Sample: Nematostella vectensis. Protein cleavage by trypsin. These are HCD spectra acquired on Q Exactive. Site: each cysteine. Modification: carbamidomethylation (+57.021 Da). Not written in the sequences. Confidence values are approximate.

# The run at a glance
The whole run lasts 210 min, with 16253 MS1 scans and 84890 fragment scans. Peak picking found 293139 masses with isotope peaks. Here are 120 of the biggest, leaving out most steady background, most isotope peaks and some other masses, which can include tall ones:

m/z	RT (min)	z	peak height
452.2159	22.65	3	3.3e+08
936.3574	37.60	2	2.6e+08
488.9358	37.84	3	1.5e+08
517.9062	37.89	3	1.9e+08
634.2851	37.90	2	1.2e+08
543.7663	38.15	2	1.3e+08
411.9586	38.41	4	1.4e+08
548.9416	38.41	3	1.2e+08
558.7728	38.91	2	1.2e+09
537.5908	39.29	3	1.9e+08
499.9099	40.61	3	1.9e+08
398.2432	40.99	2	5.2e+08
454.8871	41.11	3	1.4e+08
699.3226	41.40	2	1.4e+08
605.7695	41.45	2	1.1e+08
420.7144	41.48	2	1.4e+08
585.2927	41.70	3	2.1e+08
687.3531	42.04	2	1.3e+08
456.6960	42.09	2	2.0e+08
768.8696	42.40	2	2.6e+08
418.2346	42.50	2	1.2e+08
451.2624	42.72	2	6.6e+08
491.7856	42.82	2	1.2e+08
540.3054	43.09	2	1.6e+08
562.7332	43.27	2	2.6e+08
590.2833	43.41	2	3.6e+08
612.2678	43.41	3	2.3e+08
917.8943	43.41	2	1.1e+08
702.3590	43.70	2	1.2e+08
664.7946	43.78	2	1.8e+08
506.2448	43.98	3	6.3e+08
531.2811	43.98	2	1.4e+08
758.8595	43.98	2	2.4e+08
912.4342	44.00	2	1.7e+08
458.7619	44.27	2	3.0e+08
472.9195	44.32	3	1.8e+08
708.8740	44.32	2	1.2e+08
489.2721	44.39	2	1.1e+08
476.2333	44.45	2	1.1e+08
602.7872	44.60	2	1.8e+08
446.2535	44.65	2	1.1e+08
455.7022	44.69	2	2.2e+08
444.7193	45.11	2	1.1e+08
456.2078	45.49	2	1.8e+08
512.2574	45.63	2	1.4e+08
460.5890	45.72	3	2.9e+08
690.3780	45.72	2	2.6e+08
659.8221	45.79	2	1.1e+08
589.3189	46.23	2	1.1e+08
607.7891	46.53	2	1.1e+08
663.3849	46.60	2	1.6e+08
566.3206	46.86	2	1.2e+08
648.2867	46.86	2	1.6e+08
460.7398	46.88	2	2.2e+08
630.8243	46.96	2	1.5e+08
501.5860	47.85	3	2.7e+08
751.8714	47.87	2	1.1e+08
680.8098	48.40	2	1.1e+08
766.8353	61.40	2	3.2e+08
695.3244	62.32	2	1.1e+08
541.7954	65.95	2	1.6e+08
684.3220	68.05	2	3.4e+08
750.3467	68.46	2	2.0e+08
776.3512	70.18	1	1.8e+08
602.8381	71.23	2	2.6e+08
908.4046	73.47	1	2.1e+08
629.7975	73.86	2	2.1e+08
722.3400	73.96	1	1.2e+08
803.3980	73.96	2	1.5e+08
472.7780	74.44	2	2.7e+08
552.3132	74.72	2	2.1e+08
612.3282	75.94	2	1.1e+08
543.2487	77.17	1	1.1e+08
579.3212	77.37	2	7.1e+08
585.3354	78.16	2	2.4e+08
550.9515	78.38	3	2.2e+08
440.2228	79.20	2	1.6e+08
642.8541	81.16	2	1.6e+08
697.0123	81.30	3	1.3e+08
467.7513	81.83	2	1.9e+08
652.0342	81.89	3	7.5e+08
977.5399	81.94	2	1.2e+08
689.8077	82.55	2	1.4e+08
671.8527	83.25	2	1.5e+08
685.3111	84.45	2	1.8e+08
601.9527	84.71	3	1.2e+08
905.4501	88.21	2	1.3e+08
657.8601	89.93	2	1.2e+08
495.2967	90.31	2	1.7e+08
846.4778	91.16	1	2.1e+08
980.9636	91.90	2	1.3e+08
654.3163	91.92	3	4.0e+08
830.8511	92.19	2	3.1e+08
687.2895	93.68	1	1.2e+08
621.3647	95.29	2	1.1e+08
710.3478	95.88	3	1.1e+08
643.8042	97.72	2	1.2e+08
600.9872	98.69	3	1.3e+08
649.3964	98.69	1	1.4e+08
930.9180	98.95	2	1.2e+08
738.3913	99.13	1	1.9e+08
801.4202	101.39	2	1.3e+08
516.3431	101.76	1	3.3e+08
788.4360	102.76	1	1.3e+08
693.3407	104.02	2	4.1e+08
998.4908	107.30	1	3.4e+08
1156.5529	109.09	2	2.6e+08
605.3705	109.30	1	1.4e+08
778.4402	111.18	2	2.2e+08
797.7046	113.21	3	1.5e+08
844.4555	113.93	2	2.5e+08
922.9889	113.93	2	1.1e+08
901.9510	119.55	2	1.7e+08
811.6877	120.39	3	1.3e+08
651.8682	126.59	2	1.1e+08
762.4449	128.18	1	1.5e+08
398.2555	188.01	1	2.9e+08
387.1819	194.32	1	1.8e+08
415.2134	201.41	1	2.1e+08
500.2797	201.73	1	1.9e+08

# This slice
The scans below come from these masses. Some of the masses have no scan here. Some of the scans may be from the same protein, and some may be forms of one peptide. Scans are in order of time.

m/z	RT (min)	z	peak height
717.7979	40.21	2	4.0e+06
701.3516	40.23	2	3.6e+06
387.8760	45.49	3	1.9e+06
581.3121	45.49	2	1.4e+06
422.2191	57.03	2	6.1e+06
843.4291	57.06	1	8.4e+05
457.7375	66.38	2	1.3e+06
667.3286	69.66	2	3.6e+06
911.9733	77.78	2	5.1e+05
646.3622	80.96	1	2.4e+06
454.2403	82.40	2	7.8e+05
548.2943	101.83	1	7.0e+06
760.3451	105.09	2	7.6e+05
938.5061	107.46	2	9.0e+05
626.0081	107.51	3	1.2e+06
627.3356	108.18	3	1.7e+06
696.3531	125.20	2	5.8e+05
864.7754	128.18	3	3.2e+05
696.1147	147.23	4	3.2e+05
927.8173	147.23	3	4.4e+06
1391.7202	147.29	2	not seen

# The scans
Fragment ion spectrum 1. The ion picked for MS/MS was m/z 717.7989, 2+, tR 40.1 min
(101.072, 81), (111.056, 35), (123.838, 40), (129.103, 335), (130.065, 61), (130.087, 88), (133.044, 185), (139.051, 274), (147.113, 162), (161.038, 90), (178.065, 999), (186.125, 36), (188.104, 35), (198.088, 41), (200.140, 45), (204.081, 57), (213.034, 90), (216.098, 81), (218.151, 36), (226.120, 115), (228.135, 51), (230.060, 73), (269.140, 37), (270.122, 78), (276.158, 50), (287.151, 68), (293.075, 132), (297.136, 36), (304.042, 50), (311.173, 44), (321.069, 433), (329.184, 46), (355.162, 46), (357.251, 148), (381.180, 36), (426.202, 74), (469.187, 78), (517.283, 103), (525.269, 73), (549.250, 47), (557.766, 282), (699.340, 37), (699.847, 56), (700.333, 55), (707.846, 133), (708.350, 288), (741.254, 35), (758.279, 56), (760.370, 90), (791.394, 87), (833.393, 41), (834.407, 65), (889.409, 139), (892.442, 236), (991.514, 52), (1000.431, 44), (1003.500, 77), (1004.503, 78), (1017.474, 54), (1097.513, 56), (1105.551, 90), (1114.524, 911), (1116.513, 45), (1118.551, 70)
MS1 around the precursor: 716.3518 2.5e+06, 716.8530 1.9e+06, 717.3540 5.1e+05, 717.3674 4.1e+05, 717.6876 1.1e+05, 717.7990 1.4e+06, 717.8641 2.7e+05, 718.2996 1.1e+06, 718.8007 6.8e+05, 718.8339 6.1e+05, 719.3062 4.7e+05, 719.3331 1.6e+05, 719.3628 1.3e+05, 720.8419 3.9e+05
Peak annotations: 147.113 is y1, 357.251 is y3, 517.283 is y4, 760.370 is y6, 889.409 is y7, 1017.474 is y8, 1114.524 is y9, 557.766 is y9^2, 321.069 is b2, 129.103 is y1-H2O, 130.087 is y1-NH3, 549.250 is y9-NH3^2, 133.044 is a1, 293.075 is a2, 355.162 is internal PQE, 758.279 is internal PQENEC, 101.072 is immonium Q
Candidates:
1. CCPQENECPLK [firm, 99%]
From: Uncharacterized protein (NEMVEDRAFT_v1g207979, A7S7H1)

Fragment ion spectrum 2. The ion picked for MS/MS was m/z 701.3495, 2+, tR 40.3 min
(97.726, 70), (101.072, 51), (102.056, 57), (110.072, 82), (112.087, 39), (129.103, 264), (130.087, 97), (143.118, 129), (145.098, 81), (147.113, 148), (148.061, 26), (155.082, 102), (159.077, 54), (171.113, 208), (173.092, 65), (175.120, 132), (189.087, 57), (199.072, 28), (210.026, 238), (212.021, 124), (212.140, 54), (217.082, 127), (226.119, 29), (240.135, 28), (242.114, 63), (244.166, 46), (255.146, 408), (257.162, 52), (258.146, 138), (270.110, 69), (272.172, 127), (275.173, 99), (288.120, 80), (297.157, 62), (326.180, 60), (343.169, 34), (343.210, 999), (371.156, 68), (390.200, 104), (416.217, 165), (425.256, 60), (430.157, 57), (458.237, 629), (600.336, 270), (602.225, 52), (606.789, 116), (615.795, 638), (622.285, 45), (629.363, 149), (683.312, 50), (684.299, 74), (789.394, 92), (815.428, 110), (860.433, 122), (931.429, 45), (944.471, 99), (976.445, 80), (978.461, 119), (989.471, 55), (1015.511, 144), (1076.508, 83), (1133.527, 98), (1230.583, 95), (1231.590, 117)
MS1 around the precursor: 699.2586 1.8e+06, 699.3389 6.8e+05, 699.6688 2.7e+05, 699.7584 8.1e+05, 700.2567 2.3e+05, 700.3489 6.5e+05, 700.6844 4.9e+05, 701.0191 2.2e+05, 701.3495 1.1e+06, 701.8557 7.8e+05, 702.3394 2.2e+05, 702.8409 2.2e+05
Peak annotations: 147.113 is y1, 275.173 is y2, 390.200 is y3, 600.336 is y5, 815.428 is y7, 944.471 is y8, 1015.511 is y9, 1231.590 is y11, 171.113 is b2, 258.146 is b3, 129.103 is y1-H2O, 130.087 is y1-NH3, 257.162 is y2-H2O, 240.135 is b3-H2O, 143.118 is a2, 270.110 is internal ASE-H2O, 288.120 is internal ASE, 101.072 is immonium Q, 102.056 is immonium E
Candidates:
1. VASEAENTPIDQK [firm, 99%]
From: arginine--tRNA ligase (NEMVEDRAFT_v1g207386, A7S643)
Apparently also in the isolation window: TAPGSEACPNASIK, 2+, precursor 701.84. Ions: 173.092 is b2, 629.363 is y6, 789.394 is y7, 860.433 is y8, 989.471 is y9, 1076.508 is y10, 1133.527 is y11, 1230.583 is y12

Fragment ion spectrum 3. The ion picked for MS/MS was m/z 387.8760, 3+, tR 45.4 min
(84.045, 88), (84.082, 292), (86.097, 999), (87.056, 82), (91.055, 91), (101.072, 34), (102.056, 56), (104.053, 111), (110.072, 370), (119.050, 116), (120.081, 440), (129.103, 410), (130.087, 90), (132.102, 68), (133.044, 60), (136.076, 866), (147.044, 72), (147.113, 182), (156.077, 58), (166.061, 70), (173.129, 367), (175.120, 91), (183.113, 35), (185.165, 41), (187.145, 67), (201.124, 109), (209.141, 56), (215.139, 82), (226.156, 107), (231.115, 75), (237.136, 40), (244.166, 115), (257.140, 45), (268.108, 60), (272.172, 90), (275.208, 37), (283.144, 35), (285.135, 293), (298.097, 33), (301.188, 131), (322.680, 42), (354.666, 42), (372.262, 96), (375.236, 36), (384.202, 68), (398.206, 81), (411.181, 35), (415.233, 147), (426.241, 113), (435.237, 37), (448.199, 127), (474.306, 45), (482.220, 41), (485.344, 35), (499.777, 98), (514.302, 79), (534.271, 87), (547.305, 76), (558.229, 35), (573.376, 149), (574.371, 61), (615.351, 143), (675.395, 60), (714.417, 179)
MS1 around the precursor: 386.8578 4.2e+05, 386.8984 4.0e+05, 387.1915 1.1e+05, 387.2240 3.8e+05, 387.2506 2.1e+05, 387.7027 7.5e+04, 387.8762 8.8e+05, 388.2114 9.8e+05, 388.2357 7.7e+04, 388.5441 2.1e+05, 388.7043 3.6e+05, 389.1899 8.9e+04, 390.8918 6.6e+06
Peak annotations: 147.113 is y1, 244.166 is y2, 301.188 is y3, 415.233 is y4, 514.302 is y5, 615.351 is y6, 714.417 is y7, 426.241 is y8^2, 499.777 is y9^2, 448.199 is b3, 129.103 is y1-H2O, 130.087 is y1-NH3, 226.156 is y2-H2O, 398.206 is y4-NH3, 283.144 is a2, 384.202 is internal FHV, 84.082 is immonium K-NH3, 87.056 is immonium N, 110.072 is immonium H, 120.081 is immonium F, 136.076 is immonium Y
Candidates:
1. YFHVTVNGPK [firm, 99%]
From: UBC core domain-containing protein (NEMVEDRAFT_v1g137658, A7S6Q0)

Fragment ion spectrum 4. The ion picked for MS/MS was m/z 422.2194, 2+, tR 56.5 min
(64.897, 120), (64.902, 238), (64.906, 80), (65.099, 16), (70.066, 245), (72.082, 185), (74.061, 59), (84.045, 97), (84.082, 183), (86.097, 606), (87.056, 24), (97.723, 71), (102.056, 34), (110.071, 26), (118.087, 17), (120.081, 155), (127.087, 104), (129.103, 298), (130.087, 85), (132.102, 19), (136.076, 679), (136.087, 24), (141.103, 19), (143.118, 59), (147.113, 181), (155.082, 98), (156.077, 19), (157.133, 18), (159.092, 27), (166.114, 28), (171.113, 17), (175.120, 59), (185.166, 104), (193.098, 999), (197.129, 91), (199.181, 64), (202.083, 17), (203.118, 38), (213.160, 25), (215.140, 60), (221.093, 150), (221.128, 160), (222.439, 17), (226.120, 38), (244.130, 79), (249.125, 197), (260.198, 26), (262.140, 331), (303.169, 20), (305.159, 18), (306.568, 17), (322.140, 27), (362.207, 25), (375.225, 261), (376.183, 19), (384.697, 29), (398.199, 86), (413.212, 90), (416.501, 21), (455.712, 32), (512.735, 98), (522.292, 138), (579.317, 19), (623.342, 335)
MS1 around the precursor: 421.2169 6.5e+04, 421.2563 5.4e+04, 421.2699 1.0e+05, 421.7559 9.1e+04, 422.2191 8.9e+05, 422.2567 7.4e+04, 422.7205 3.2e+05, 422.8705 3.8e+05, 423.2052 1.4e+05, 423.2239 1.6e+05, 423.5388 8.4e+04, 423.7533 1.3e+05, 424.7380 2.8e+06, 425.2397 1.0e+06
Peak annotations: 147.113 is y1, 262.140 is y2, 375.225 is y3, 522.292 is y4, 623.342 is y5, 221.093 is b2, 322.140 is b3, 129.103 is y1-H2O, 130.087 is y1-NH3, 244.130 is y2-H2O, 303.169 is y5-H2O^2, 384.697 is y6-H2O^2, 193.098 is a2, 413.212 is parent-H2O^2, 221.128 is internal TF-CO, 249.125 is internal TF, 362.207 is internal TFI, 74.061 is immonium T, 84.082 is immonium K-NH3, 86.097 is immonium L/I, 120.081 is immonium F, 136.076 is immonium Y
Candidates:
1. GYTFIDK [firm, 98%]
From: Uncharacterized protein (NEMVEDRAFT_v1g207979, A7S7H1)

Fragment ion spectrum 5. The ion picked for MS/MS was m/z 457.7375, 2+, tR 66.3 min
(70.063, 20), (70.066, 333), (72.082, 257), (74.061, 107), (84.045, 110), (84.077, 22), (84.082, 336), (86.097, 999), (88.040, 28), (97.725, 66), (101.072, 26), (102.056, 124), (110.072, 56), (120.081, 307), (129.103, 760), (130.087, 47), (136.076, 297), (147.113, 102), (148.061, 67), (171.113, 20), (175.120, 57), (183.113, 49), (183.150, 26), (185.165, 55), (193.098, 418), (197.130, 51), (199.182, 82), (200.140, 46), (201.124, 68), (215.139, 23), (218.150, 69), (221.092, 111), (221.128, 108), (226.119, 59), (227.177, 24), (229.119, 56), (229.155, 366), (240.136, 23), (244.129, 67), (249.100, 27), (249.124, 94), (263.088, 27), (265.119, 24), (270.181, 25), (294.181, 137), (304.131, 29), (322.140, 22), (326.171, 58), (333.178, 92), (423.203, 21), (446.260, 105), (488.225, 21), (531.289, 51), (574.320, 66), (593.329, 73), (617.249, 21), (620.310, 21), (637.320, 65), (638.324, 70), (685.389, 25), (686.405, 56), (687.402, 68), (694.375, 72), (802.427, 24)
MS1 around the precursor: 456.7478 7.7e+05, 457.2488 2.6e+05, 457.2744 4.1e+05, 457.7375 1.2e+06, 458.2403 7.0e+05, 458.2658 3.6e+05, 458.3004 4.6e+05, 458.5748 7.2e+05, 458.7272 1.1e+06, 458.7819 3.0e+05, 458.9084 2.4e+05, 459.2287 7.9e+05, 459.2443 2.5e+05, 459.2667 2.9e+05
Against scan 4, this peptide measures about 71.04 Da heavier. The peaks in common include that scan's b2 and b3. Moved by the same mass: scan 4's y1 to 218.150 (y2 here), y2 to 333.178 (y3 here), y3 to 446.260 (y4 here), y4 to 593.329 (y5 here), y5 to 694.375 (y6 here).
Peak annotations: 218.150 is y2, 333.178 is y3, 446.260 is y4, 593.329 is y5, 694.375 is y6, 221.092 is b2, 322.140 is b3, 200.140 is y2-H2O, 201.124 is y2-NH3, 304.131 is b3-H2O, 193.098 is a2, 74.061 is immonium T, 84.082 is immonium K-NH3, 86.097 is immonium L/I, 88.040 is immonium D, 120.081 is immonium F, 136.076 is immonium Y
Candidates:
1. GYTFIDKA [fair, 80%]
2. anything else [speculative, 20%]
From: Uncharacterized protein (NEMVEDRAFT_v1g207979, A7S7H1), if the peptide is right

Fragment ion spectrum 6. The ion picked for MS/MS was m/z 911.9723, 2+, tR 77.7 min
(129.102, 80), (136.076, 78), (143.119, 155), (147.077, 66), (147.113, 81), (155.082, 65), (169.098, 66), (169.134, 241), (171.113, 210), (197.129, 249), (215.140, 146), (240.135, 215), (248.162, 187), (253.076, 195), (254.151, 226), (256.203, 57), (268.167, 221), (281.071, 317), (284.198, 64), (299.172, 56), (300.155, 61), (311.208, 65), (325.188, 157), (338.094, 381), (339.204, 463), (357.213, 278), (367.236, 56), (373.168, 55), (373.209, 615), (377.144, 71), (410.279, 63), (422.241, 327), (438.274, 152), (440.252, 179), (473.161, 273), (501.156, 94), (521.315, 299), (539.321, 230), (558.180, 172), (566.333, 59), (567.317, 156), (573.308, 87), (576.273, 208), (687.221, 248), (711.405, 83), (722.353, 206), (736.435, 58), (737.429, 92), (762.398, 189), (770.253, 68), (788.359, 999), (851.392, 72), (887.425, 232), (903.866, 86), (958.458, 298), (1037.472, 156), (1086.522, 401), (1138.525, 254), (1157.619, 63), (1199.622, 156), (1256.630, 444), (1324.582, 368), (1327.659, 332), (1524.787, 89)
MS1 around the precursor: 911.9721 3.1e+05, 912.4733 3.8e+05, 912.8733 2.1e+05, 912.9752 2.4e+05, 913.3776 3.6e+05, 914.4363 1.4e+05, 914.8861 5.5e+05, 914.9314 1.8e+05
Peak annotations: 576.273 is y5, 788.359 is y7, 887.425 is y8, 958.458 is y9, 1086.522 is y10, 1199.622 is y11, 1256.630 is y12, 1327.659 is y13, 762.398 is y15^2, 171.113 is b2, 300.155 is b3, 567.317 is b6, 737.429 is b8, 143.119 is a2, 539.321 is a6, 268.167 is internal PVA, 299.172 is internal GIQ, 325.188 is internal PVAG, 438.274 is internal PVAGI, 566.333 is internal PVAGIQ
Candidates:
1. VAEPVAGIQAVPDESNAR [firm, 99%]
From: UBC core domain-containing protein (NEMVEDRAFT_v1g137658, A7S6Q0)

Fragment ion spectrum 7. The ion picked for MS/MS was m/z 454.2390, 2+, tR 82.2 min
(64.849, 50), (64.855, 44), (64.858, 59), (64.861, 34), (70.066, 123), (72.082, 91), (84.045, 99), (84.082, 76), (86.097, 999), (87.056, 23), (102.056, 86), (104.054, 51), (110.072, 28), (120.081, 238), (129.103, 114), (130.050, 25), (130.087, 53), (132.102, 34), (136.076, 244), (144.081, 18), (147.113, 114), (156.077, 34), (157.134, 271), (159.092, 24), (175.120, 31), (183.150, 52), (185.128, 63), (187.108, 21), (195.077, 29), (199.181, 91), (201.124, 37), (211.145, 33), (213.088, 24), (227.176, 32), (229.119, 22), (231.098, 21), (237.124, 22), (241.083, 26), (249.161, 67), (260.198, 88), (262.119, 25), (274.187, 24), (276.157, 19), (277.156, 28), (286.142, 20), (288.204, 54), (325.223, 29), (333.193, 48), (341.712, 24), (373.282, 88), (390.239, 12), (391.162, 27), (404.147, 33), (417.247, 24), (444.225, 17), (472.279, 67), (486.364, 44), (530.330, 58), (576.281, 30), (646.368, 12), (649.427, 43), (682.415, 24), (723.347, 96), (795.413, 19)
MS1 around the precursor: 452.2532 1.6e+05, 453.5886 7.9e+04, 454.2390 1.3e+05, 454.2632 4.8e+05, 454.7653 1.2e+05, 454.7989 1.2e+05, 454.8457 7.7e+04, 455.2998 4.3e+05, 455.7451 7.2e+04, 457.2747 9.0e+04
Peak annotations: 147.113 is y1, 333.193 is y2, 576.281 is y4, 723.347 is y5, 185.128 is b2, 129.103 is y1-H2O, 130.087 is y1-NH3, 444.225 is y3-H2O, 157.134 is a2, 262.119 is internal FN, 391.162 is internal FNE, 84.045 is immonium E-H2O, 84.082 is immonium K-NH3, 86.097 is immonium L/I, 87.056 is immonium N, 102.056 is immonium E, 120.081 is immonium F, 159.092 is immonium W
Candidates:
1. ALFNEWK [tentative, 55%]
2. anything else [tentative, 45%]
From: V-type proton ATPase subunit C (NEMVEDRAFT_v1g160000, A7RL79), if the peptide is right

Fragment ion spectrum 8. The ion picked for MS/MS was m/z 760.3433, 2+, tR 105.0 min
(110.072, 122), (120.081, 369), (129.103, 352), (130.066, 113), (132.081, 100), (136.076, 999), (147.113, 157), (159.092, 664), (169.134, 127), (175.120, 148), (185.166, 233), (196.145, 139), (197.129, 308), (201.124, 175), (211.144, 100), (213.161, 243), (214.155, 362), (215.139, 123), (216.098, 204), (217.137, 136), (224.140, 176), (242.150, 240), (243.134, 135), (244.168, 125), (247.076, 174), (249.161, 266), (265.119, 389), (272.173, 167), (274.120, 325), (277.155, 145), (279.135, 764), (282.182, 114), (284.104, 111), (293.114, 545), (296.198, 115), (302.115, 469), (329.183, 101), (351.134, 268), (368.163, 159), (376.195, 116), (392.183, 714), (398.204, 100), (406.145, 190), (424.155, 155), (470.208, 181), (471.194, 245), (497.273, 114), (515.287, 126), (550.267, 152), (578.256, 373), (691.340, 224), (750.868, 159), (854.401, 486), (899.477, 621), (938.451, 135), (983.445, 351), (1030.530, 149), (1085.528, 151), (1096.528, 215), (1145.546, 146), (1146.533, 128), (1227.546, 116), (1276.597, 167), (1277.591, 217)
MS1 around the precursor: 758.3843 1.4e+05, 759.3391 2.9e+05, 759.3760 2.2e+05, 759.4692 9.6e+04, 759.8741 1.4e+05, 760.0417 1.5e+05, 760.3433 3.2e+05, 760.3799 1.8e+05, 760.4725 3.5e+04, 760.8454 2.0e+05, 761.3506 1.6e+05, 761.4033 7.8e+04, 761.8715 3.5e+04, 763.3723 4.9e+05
Peak annotations: 175.120 is y1, 376.195 is y3, 578.256 is y5, 691.340 is y6, 854.401 is y7, 983.445 is y8, 1096.528 is y9, 293.114 is b2, 424.155 is b3, 406.145 is b3-H2O, 265.119 is a2, 136.076 is immonium Y
Candidates:
1. EYMLEYLSDNSR [firm, 99%]
From: Phosphoinositide phospholipase C (NEMVEDRAFT_v1g103663, A7S421)

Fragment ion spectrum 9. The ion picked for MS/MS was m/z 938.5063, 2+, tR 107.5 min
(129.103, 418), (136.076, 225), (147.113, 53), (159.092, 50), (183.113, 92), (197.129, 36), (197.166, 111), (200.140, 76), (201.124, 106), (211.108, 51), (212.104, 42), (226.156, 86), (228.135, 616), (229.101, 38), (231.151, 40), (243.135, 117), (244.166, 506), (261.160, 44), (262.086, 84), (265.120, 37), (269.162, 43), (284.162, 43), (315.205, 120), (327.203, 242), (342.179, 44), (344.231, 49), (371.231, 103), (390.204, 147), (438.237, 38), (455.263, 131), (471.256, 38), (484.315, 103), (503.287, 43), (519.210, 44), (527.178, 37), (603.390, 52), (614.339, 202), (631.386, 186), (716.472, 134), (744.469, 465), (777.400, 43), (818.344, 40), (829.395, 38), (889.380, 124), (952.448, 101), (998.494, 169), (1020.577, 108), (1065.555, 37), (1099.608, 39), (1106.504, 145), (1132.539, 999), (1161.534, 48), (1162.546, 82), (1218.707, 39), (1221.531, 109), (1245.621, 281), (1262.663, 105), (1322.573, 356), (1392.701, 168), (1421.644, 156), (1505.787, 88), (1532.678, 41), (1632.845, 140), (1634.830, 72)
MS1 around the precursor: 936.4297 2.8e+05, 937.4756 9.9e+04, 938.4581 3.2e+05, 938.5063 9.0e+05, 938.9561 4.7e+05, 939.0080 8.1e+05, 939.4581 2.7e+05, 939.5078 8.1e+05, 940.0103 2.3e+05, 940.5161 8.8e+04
Peak annotations: 147.113 is y1, 244.166 is y2, 315.205 is y3, 614.339 is y6, 777.400 is y7, 1132.539 is y10, 1245.621 is y11, 1392.701 is y12, 1505.787 is y13, 1634.830 is y14, 371.231 is b3, 484.315 is b4, 631.386 is b5, 744.469 is b6, 1099.608 is b9, 1262.663 is b10, 1632.845 is b14, 129.103 is y1-H2O, 226.156 is y2-H2O, 603.390 is a5, 716.472 is a6, 229.101 is internal PM, 243.135 is internal LE, 261.160 is internal LF, 390.204 is internal ELF, 503.287 is internal LELF, 519.210 is internal PEEY, 136.076 is immonium Y
Candidates:
1. KLELFLPEEYPMAAPK [firm, 99%]
From: UBC core domain-containing protein (NEMVEDRAFT_v1g137658, A7S6Q0)

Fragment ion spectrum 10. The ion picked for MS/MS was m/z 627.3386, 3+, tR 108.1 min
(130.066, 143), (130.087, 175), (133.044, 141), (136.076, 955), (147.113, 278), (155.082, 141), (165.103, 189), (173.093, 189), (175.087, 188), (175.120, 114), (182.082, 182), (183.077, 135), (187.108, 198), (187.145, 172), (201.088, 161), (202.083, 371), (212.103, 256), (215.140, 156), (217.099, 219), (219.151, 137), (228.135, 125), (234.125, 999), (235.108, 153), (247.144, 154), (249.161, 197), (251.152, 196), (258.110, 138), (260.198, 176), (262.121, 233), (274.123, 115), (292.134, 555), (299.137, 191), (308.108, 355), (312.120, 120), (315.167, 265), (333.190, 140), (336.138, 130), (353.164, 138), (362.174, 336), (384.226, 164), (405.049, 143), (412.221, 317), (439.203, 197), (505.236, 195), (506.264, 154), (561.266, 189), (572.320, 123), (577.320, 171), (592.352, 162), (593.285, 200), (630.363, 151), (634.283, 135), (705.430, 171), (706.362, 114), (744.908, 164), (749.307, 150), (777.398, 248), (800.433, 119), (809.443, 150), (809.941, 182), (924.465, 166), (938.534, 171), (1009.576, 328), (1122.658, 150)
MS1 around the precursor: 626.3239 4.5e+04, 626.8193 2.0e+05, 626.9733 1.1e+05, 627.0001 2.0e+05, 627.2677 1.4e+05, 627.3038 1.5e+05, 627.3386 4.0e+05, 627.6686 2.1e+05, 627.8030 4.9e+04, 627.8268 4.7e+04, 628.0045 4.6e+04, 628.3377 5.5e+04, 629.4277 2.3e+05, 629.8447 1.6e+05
Peak annotations: 147.113 is y1, 744.908 is y13^2, 130.087 is y1-NH3, 249.161 is a2, 136.076 is immonium Y
Candidates:
1. YLDDLKAELAYISHTK [tentative, 60%]
2. anything else [tentative, 40%]
From: Uncharacterized protein (NEMVEDRAFT_v1g207979, A7S7H1), if the peptide is right

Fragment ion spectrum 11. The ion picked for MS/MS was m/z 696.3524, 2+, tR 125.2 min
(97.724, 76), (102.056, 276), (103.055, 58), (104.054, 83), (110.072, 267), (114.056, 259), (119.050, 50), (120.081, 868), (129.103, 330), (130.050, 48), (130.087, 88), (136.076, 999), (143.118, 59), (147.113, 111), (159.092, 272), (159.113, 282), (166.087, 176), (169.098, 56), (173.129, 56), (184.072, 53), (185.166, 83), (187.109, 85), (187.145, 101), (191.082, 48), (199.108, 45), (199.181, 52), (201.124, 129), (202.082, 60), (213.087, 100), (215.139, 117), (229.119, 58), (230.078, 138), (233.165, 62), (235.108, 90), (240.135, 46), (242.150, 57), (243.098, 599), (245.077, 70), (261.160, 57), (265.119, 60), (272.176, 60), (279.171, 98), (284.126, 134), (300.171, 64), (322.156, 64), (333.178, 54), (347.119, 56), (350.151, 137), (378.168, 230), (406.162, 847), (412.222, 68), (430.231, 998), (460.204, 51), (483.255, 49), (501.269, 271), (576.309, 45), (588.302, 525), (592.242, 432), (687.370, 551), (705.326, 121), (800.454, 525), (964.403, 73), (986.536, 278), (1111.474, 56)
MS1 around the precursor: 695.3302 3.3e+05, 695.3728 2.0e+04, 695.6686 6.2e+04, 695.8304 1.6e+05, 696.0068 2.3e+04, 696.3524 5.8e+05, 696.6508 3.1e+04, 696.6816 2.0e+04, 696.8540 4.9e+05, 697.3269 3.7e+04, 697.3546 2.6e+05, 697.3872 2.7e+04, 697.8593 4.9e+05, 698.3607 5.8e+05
Peak annotations: 147.113 is y1, 333.178 is y3, 430.231 is y4, 501.269 is y5, 588.302 is y6, 687.370 is y7, 800.454 is y8, 986.536 is y9, 114.056 is b1, 243.098 is b2, 406.162 is b3, 592.242 is b4, 705.326 is b5, 129.103 is y1-H2O, 130.087 is y1-NH3, 412.222 is y4-H2O, 483.255 is y5-H2O, 378.168 is a3, 159.113 is internal VS-CO, 169.098 is internal AP, 187.109 is internal VS, 272.176 is internal WL-CO, 284.126 is internal PGE, 300.171 is internal WL, 322.156 is internal YW-CO, 350.151 is internal YW, 102.056 is immonium E, 136.076 is immonium Y, 159.092 is immonium W
Candidates:
1. [+42.0106]-AEYWLVSAPGEK [firm, 99%]
From: V-type proton ATPase subunit C (NEMVEDRAFT_v1g160000, A7RL79)

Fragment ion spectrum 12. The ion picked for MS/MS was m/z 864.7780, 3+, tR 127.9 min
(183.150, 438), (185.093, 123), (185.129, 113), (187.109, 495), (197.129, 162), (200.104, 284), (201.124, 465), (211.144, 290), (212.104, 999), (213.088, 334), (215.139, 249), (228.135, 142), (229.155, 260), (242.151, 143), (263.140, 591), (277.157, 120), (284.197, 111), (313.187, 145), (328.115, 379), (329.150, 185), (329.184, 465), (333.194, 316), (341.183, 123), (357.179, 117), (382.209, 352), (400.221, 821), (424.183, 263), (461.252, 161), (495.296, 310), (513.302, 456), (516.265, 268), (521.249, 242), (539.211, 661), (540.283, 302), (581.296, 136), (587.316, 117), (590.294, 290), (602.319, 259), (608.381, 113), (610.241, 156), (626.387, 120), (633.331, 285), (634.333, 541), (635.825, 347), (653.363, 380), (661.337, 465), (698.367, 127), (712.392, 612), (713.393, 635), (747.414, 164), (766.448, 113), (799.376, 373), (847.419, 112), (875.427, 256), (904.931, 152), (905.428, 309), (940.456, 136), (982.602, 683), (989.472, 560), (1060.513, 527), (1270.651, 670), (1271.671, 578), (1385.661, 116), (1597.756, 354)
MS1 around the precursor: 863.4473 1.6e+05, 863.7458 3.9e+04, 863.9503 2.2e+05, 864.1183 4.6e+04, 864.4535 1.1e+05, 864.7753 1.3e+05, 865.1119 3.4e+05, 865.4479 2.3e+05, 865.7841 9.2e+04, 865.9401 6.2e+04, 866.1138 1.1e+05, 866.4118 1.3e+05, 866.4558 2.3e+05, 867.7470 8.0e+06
Peak annotations: 333.194 is y2, 461.252 is y3, 590.294 is y4, 661.337 is y5, 875.427 is y7, 989.472 is y8, 1060.513 is y9, 1270.651 is y11, 635.825 is y11^2, 1385.661 is y12, 1597.756 is y14, 799.376 is y14^2, 904.931 is y16^2, 940.456 is y17^2, 201.124 is b2, 329.184 is b3, 400.221 is b4, 513.302 is b5, 626.387 is b6, 382.209 is b4-H2O, 495.296 is b5-H2O, 608.381 is b6-H2O, 766.448 is b8-H2O, 313.187 is internal IQA, 328.115 is internal PDD, 424.183 is internal PNPD, 539.211 is internal PNPDD, 905.428 is y16^2 M+1
Candidates:
1. SIQALLSAPNPDDPLANDVAEQWK [firm, 99%]
From: UBC core domain-containing protein (NEMVEDRAFT_v1g137658, A7S6Q0)

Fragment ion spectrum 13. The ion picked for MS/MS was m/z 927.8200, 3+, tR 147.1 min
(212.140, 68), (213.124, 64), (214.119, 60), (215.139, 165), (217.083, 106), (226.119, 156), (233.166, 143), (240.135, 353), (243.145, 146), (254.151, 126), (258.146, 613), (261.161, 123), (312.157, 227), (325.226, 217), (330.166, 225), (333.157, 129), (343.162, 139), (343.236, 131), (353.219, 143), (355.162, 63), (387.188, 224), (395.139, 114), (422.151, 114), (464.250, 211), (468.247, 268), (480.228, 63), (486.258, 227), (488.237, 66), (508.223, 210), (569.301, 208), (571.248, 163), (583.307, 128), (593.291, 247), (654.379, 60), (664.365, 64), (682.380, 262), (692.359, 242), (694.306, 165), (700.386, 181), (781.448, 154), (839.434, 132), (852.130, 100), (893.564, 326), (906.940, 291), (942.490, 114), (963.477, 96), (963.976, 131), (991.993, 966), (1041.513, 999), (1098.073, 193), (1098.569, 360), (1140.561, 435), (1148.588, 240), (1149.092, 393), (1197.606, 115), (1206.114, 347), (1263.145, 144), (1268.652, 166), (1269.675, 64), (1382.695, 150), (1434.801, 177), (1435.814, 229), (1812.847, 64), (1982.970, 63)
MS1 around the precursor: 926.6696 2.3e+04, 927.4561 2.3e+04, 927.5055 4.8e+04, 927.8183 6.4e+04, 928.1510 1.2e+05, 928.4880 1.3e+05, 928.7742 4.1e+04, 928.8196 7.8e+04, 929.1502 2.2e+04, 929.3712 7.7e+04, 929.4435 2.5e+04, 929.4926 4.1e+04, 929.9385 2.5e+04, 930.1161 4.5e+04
Peak annotations: 464.250 is y4, 593.291 is y5, 692.359 is y6, 839.434 is y7, 1140.561 is y10, 1268.652 is y11, 1382.695 is y12, 1812.847 is y16, 906.940 is y16^2, 963.477 is y17^2, 1982.970 is y18, 991.993 is y18^2, 1041.513 is y19^2, 1098.073 is y20^2, 1148.588 is y21^2, 1206.114 is y22^2, 258.146 is b3, 486.258 is b5, 700.386 is b7, 1197.606 is y22-NH3^2, 240.135 is b3-H2O, 353.219 is b4-H2O, 468.247 is b5-H2O, 569.301 is b6-H2O, 682.380 is b7-H2O, 781.448 is b8-H2O, 215.139 is internal TL, 217.083 is internal DT, 243.145 is internal NK, 312.157 is internal TLD-H2O, 330.166 is internal TLD, 343.162 is internal DLN, 387.188 is internal GTLD, 963.976 is y17^2 M+1, 1098.569 is y20^2 M+1, 1149.092 is y21^2 M+1
Candidates:
1. VGTLDTLVGLSDDLNKVDSFVESTTR [firm, 99%]
From: V-type proton ATPase subunit C (NEMVEDRAFT_v1g160000, A7RL79)

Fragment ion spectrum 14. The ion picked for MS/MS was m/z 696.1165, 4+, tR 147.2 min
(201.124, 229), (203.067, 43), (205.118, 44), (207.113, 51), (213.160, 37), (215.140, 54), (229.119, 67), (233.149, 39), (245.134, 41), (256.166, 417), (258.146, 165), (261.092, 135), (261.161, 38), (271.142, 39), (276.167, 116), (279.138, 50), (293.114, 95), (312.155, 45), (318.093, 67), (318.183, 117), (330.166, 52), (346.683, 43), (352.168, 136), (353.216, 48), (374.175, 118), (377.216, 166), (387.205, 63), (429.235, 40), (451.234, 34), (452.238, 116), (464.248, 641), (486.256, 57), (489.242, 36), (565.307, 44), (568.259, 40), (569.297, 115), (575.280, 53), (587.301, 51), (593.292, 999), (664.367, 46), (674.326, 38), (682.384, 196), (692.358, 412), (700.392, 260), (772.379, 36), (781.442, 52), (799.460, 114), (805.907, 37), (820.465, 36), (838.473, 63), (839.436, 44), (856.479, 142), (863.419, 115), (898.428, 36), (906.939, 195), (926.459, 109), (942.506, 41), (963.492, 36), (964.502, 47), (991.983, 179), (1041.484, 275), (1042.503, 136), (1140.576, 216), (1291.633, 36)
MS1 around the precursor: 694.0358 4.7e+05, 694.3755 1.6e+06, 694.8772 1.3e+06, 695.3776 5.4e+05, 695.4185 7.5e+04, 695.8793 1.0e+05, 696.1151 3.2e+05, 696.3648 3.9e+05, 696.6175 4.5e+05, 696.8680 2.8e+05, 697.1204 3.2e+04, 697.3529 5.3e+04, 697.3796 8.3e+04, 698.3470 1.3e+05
Same neutral mass as scan 13, at another charge and at about the same time. The peaks in common include scan 13's b5, b7, y4, y5, y6, y7, y16^2 and y18^2.
Peak annotations: 276.167 is y2, 377.216 is y3, 464.248 is y4, 593.292 is y5, 692.358 is y6, 346.683 is y6^2, 839.436 is y7, 926.459 is y8, 1041.484 is y9, 805.907 is y14^2, 863.419 is y15^2, 906.939 is y16^2, 991.983 is y18^2, 258.146 is b3, 486.256 is b5, 587.301 is b6, 700.392 is b7, 799.460 is b8, 856.479 is b9, 575.280 is y5-H2O, 898.428 is y16-NH3^2, 353.216 is b4-H2O, 569.297 is b6-H2O, 682.384 is b7-H2O, 781.442 is b8-H2O, 838.473 is b9-H2O, 201.124 is internal LS, 203.067 is internal SD, 213.160 is internal LV, 215.140 is internal TL, 229.119 is internal LD, 312.155 is internal TLD-H2O, 318.093 is internal SDD, 330.166 is internal TLD, 429.235 is internal DTLV
Candidates:
1. VGTLDTLVGLSDDLNKVDSFVESTTR [firm, 99%]
From: V-type proton ATPase subunit C (NEMVEDRAFT_v1g160000, A7RL79)

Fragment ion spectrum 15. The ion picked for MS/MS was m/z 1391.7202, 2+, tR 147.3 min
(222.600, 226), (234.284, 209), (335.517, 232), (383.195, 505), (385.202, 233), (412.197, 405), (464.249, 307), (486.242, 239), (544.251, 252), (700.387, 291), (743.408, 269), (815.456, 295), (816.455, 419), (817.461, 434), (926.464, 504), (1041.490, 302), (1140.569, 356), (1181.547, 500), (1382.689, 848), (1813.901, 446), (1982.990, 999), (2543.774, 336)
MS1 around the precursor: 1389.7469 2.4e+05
Peak annotations: 464.249 is y4, 926.464 is y8, 1041.490 is y9, 1140.569 is y10, 1382.689 is y12, 1982.990 is y18, 700.387 is b7
Candidates:
1. VGTLDTLVGLSDDLNKVDSFVESTTR isolated at M+1 [good, 90%]
From: V-type proton ATPase subunit C (NEMVEDRAFT_v1g160000, A7RL79)

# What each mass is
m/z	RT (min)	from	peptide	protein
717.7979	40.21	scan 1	CCPQENECPLK	Uncharacterized protein (A7S7H1)
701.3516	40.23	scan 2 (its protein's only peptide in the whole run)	VASEAENTPIDQK	arginine--tRNA ligase (A7S643) (rests on one peptide)
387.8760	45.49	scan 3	YFHVTVNGPK	UBC core domain-containing protein (A7S6Q0)
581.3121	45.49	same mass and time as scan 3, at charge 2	YFHVTVNGPK	UBC core domain-containing protein (A7S6Q0)
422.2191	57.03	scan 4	GYTFIDK	Uncharacterized protein (A7S7H1)
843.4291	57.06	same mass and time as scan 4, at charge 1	GYTFIDK	Uncharacterized protein (A7S7H1)
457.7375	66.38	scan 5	GYTFIDKA (uncertain)	Uncharacterized protein (A7S7H1), if the peptide is right
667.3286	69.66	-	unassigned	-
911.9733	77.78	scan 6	VAEPVAGIQAVPDESNAR	UBC core domain-containing protein (A7S6Q0)
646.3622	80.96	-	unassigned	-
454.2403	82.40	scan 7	ALFNEWK (uncertain)	V-type proton ATPase subunit C (A7RL79), if the peptide is right
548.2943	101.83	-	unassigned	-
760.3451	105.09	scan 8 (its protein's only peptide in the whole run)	EYMLEYLSDNSR	Phosphoinositide phospholipase C (A7S421) (rests on one peptide)
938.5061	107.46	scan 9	KLELFLPEEYPMAAPK	UBC core domain-containing protein (A7S6Q0)
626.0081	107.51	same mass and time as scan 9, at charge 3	KLELFLPEEYPMAAPK	UBC core domain-containing protein (A7S6Q0)
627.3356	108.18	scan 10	YLDDLKAELAYISHTK (uncertain)	Uncharacterized protein (A7S7H1), if the peptide is right
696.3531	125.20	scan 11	[+42.0106]-AEYWLVSAPGEK	V-type proton ATPase subunit C (A7RL79)
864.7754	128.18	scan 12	SIQALLSAPNPDDPLANDVAEQWK	UBC core domain-containing protein (A7S6Q0)
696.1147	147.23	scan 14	VGTLDTLVGLSDDLNKVDSFVESTTR	V-type proton ATPase subunit C (A7RL79)
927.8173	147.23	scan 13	VGTLDTLVGLSDDLNKVDSFVESTTR	V-type proton ATPase subunit C (A7RL79)
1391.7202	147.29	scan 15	VGTLDTLVGLSDDLNKVDSFVESTTR isolated at M+1	V-type proton ATPase subunit C (A7RL79)

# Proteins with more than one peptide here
- Scans 1 and 4: 2 peptides of Uncharacterized protein (NEMVEDRAFT_v1g207979, A7S7H1). These scans cover residues 86-96 and 188-194 of its 298 residues. Scans 5 and 10 may belong here too.
- Scans 3, 6, 9 and 12: 4 peptides of UBC core domain-containing protein (NEMVEDRAFT_v1g137658, A7S6Q0). These scans cover residues 18-45, 55-70 and 109-132 of its 153 residues.
- Scans 11, 13, 14 and 15: 2 peptides of V-type proton ATPase subunit C (NEMVEDRAFT_v1g160000, A7RL79). These scans cover residues 2-13 and 42-67 of its 381 residues. Scan 7 may belong here too.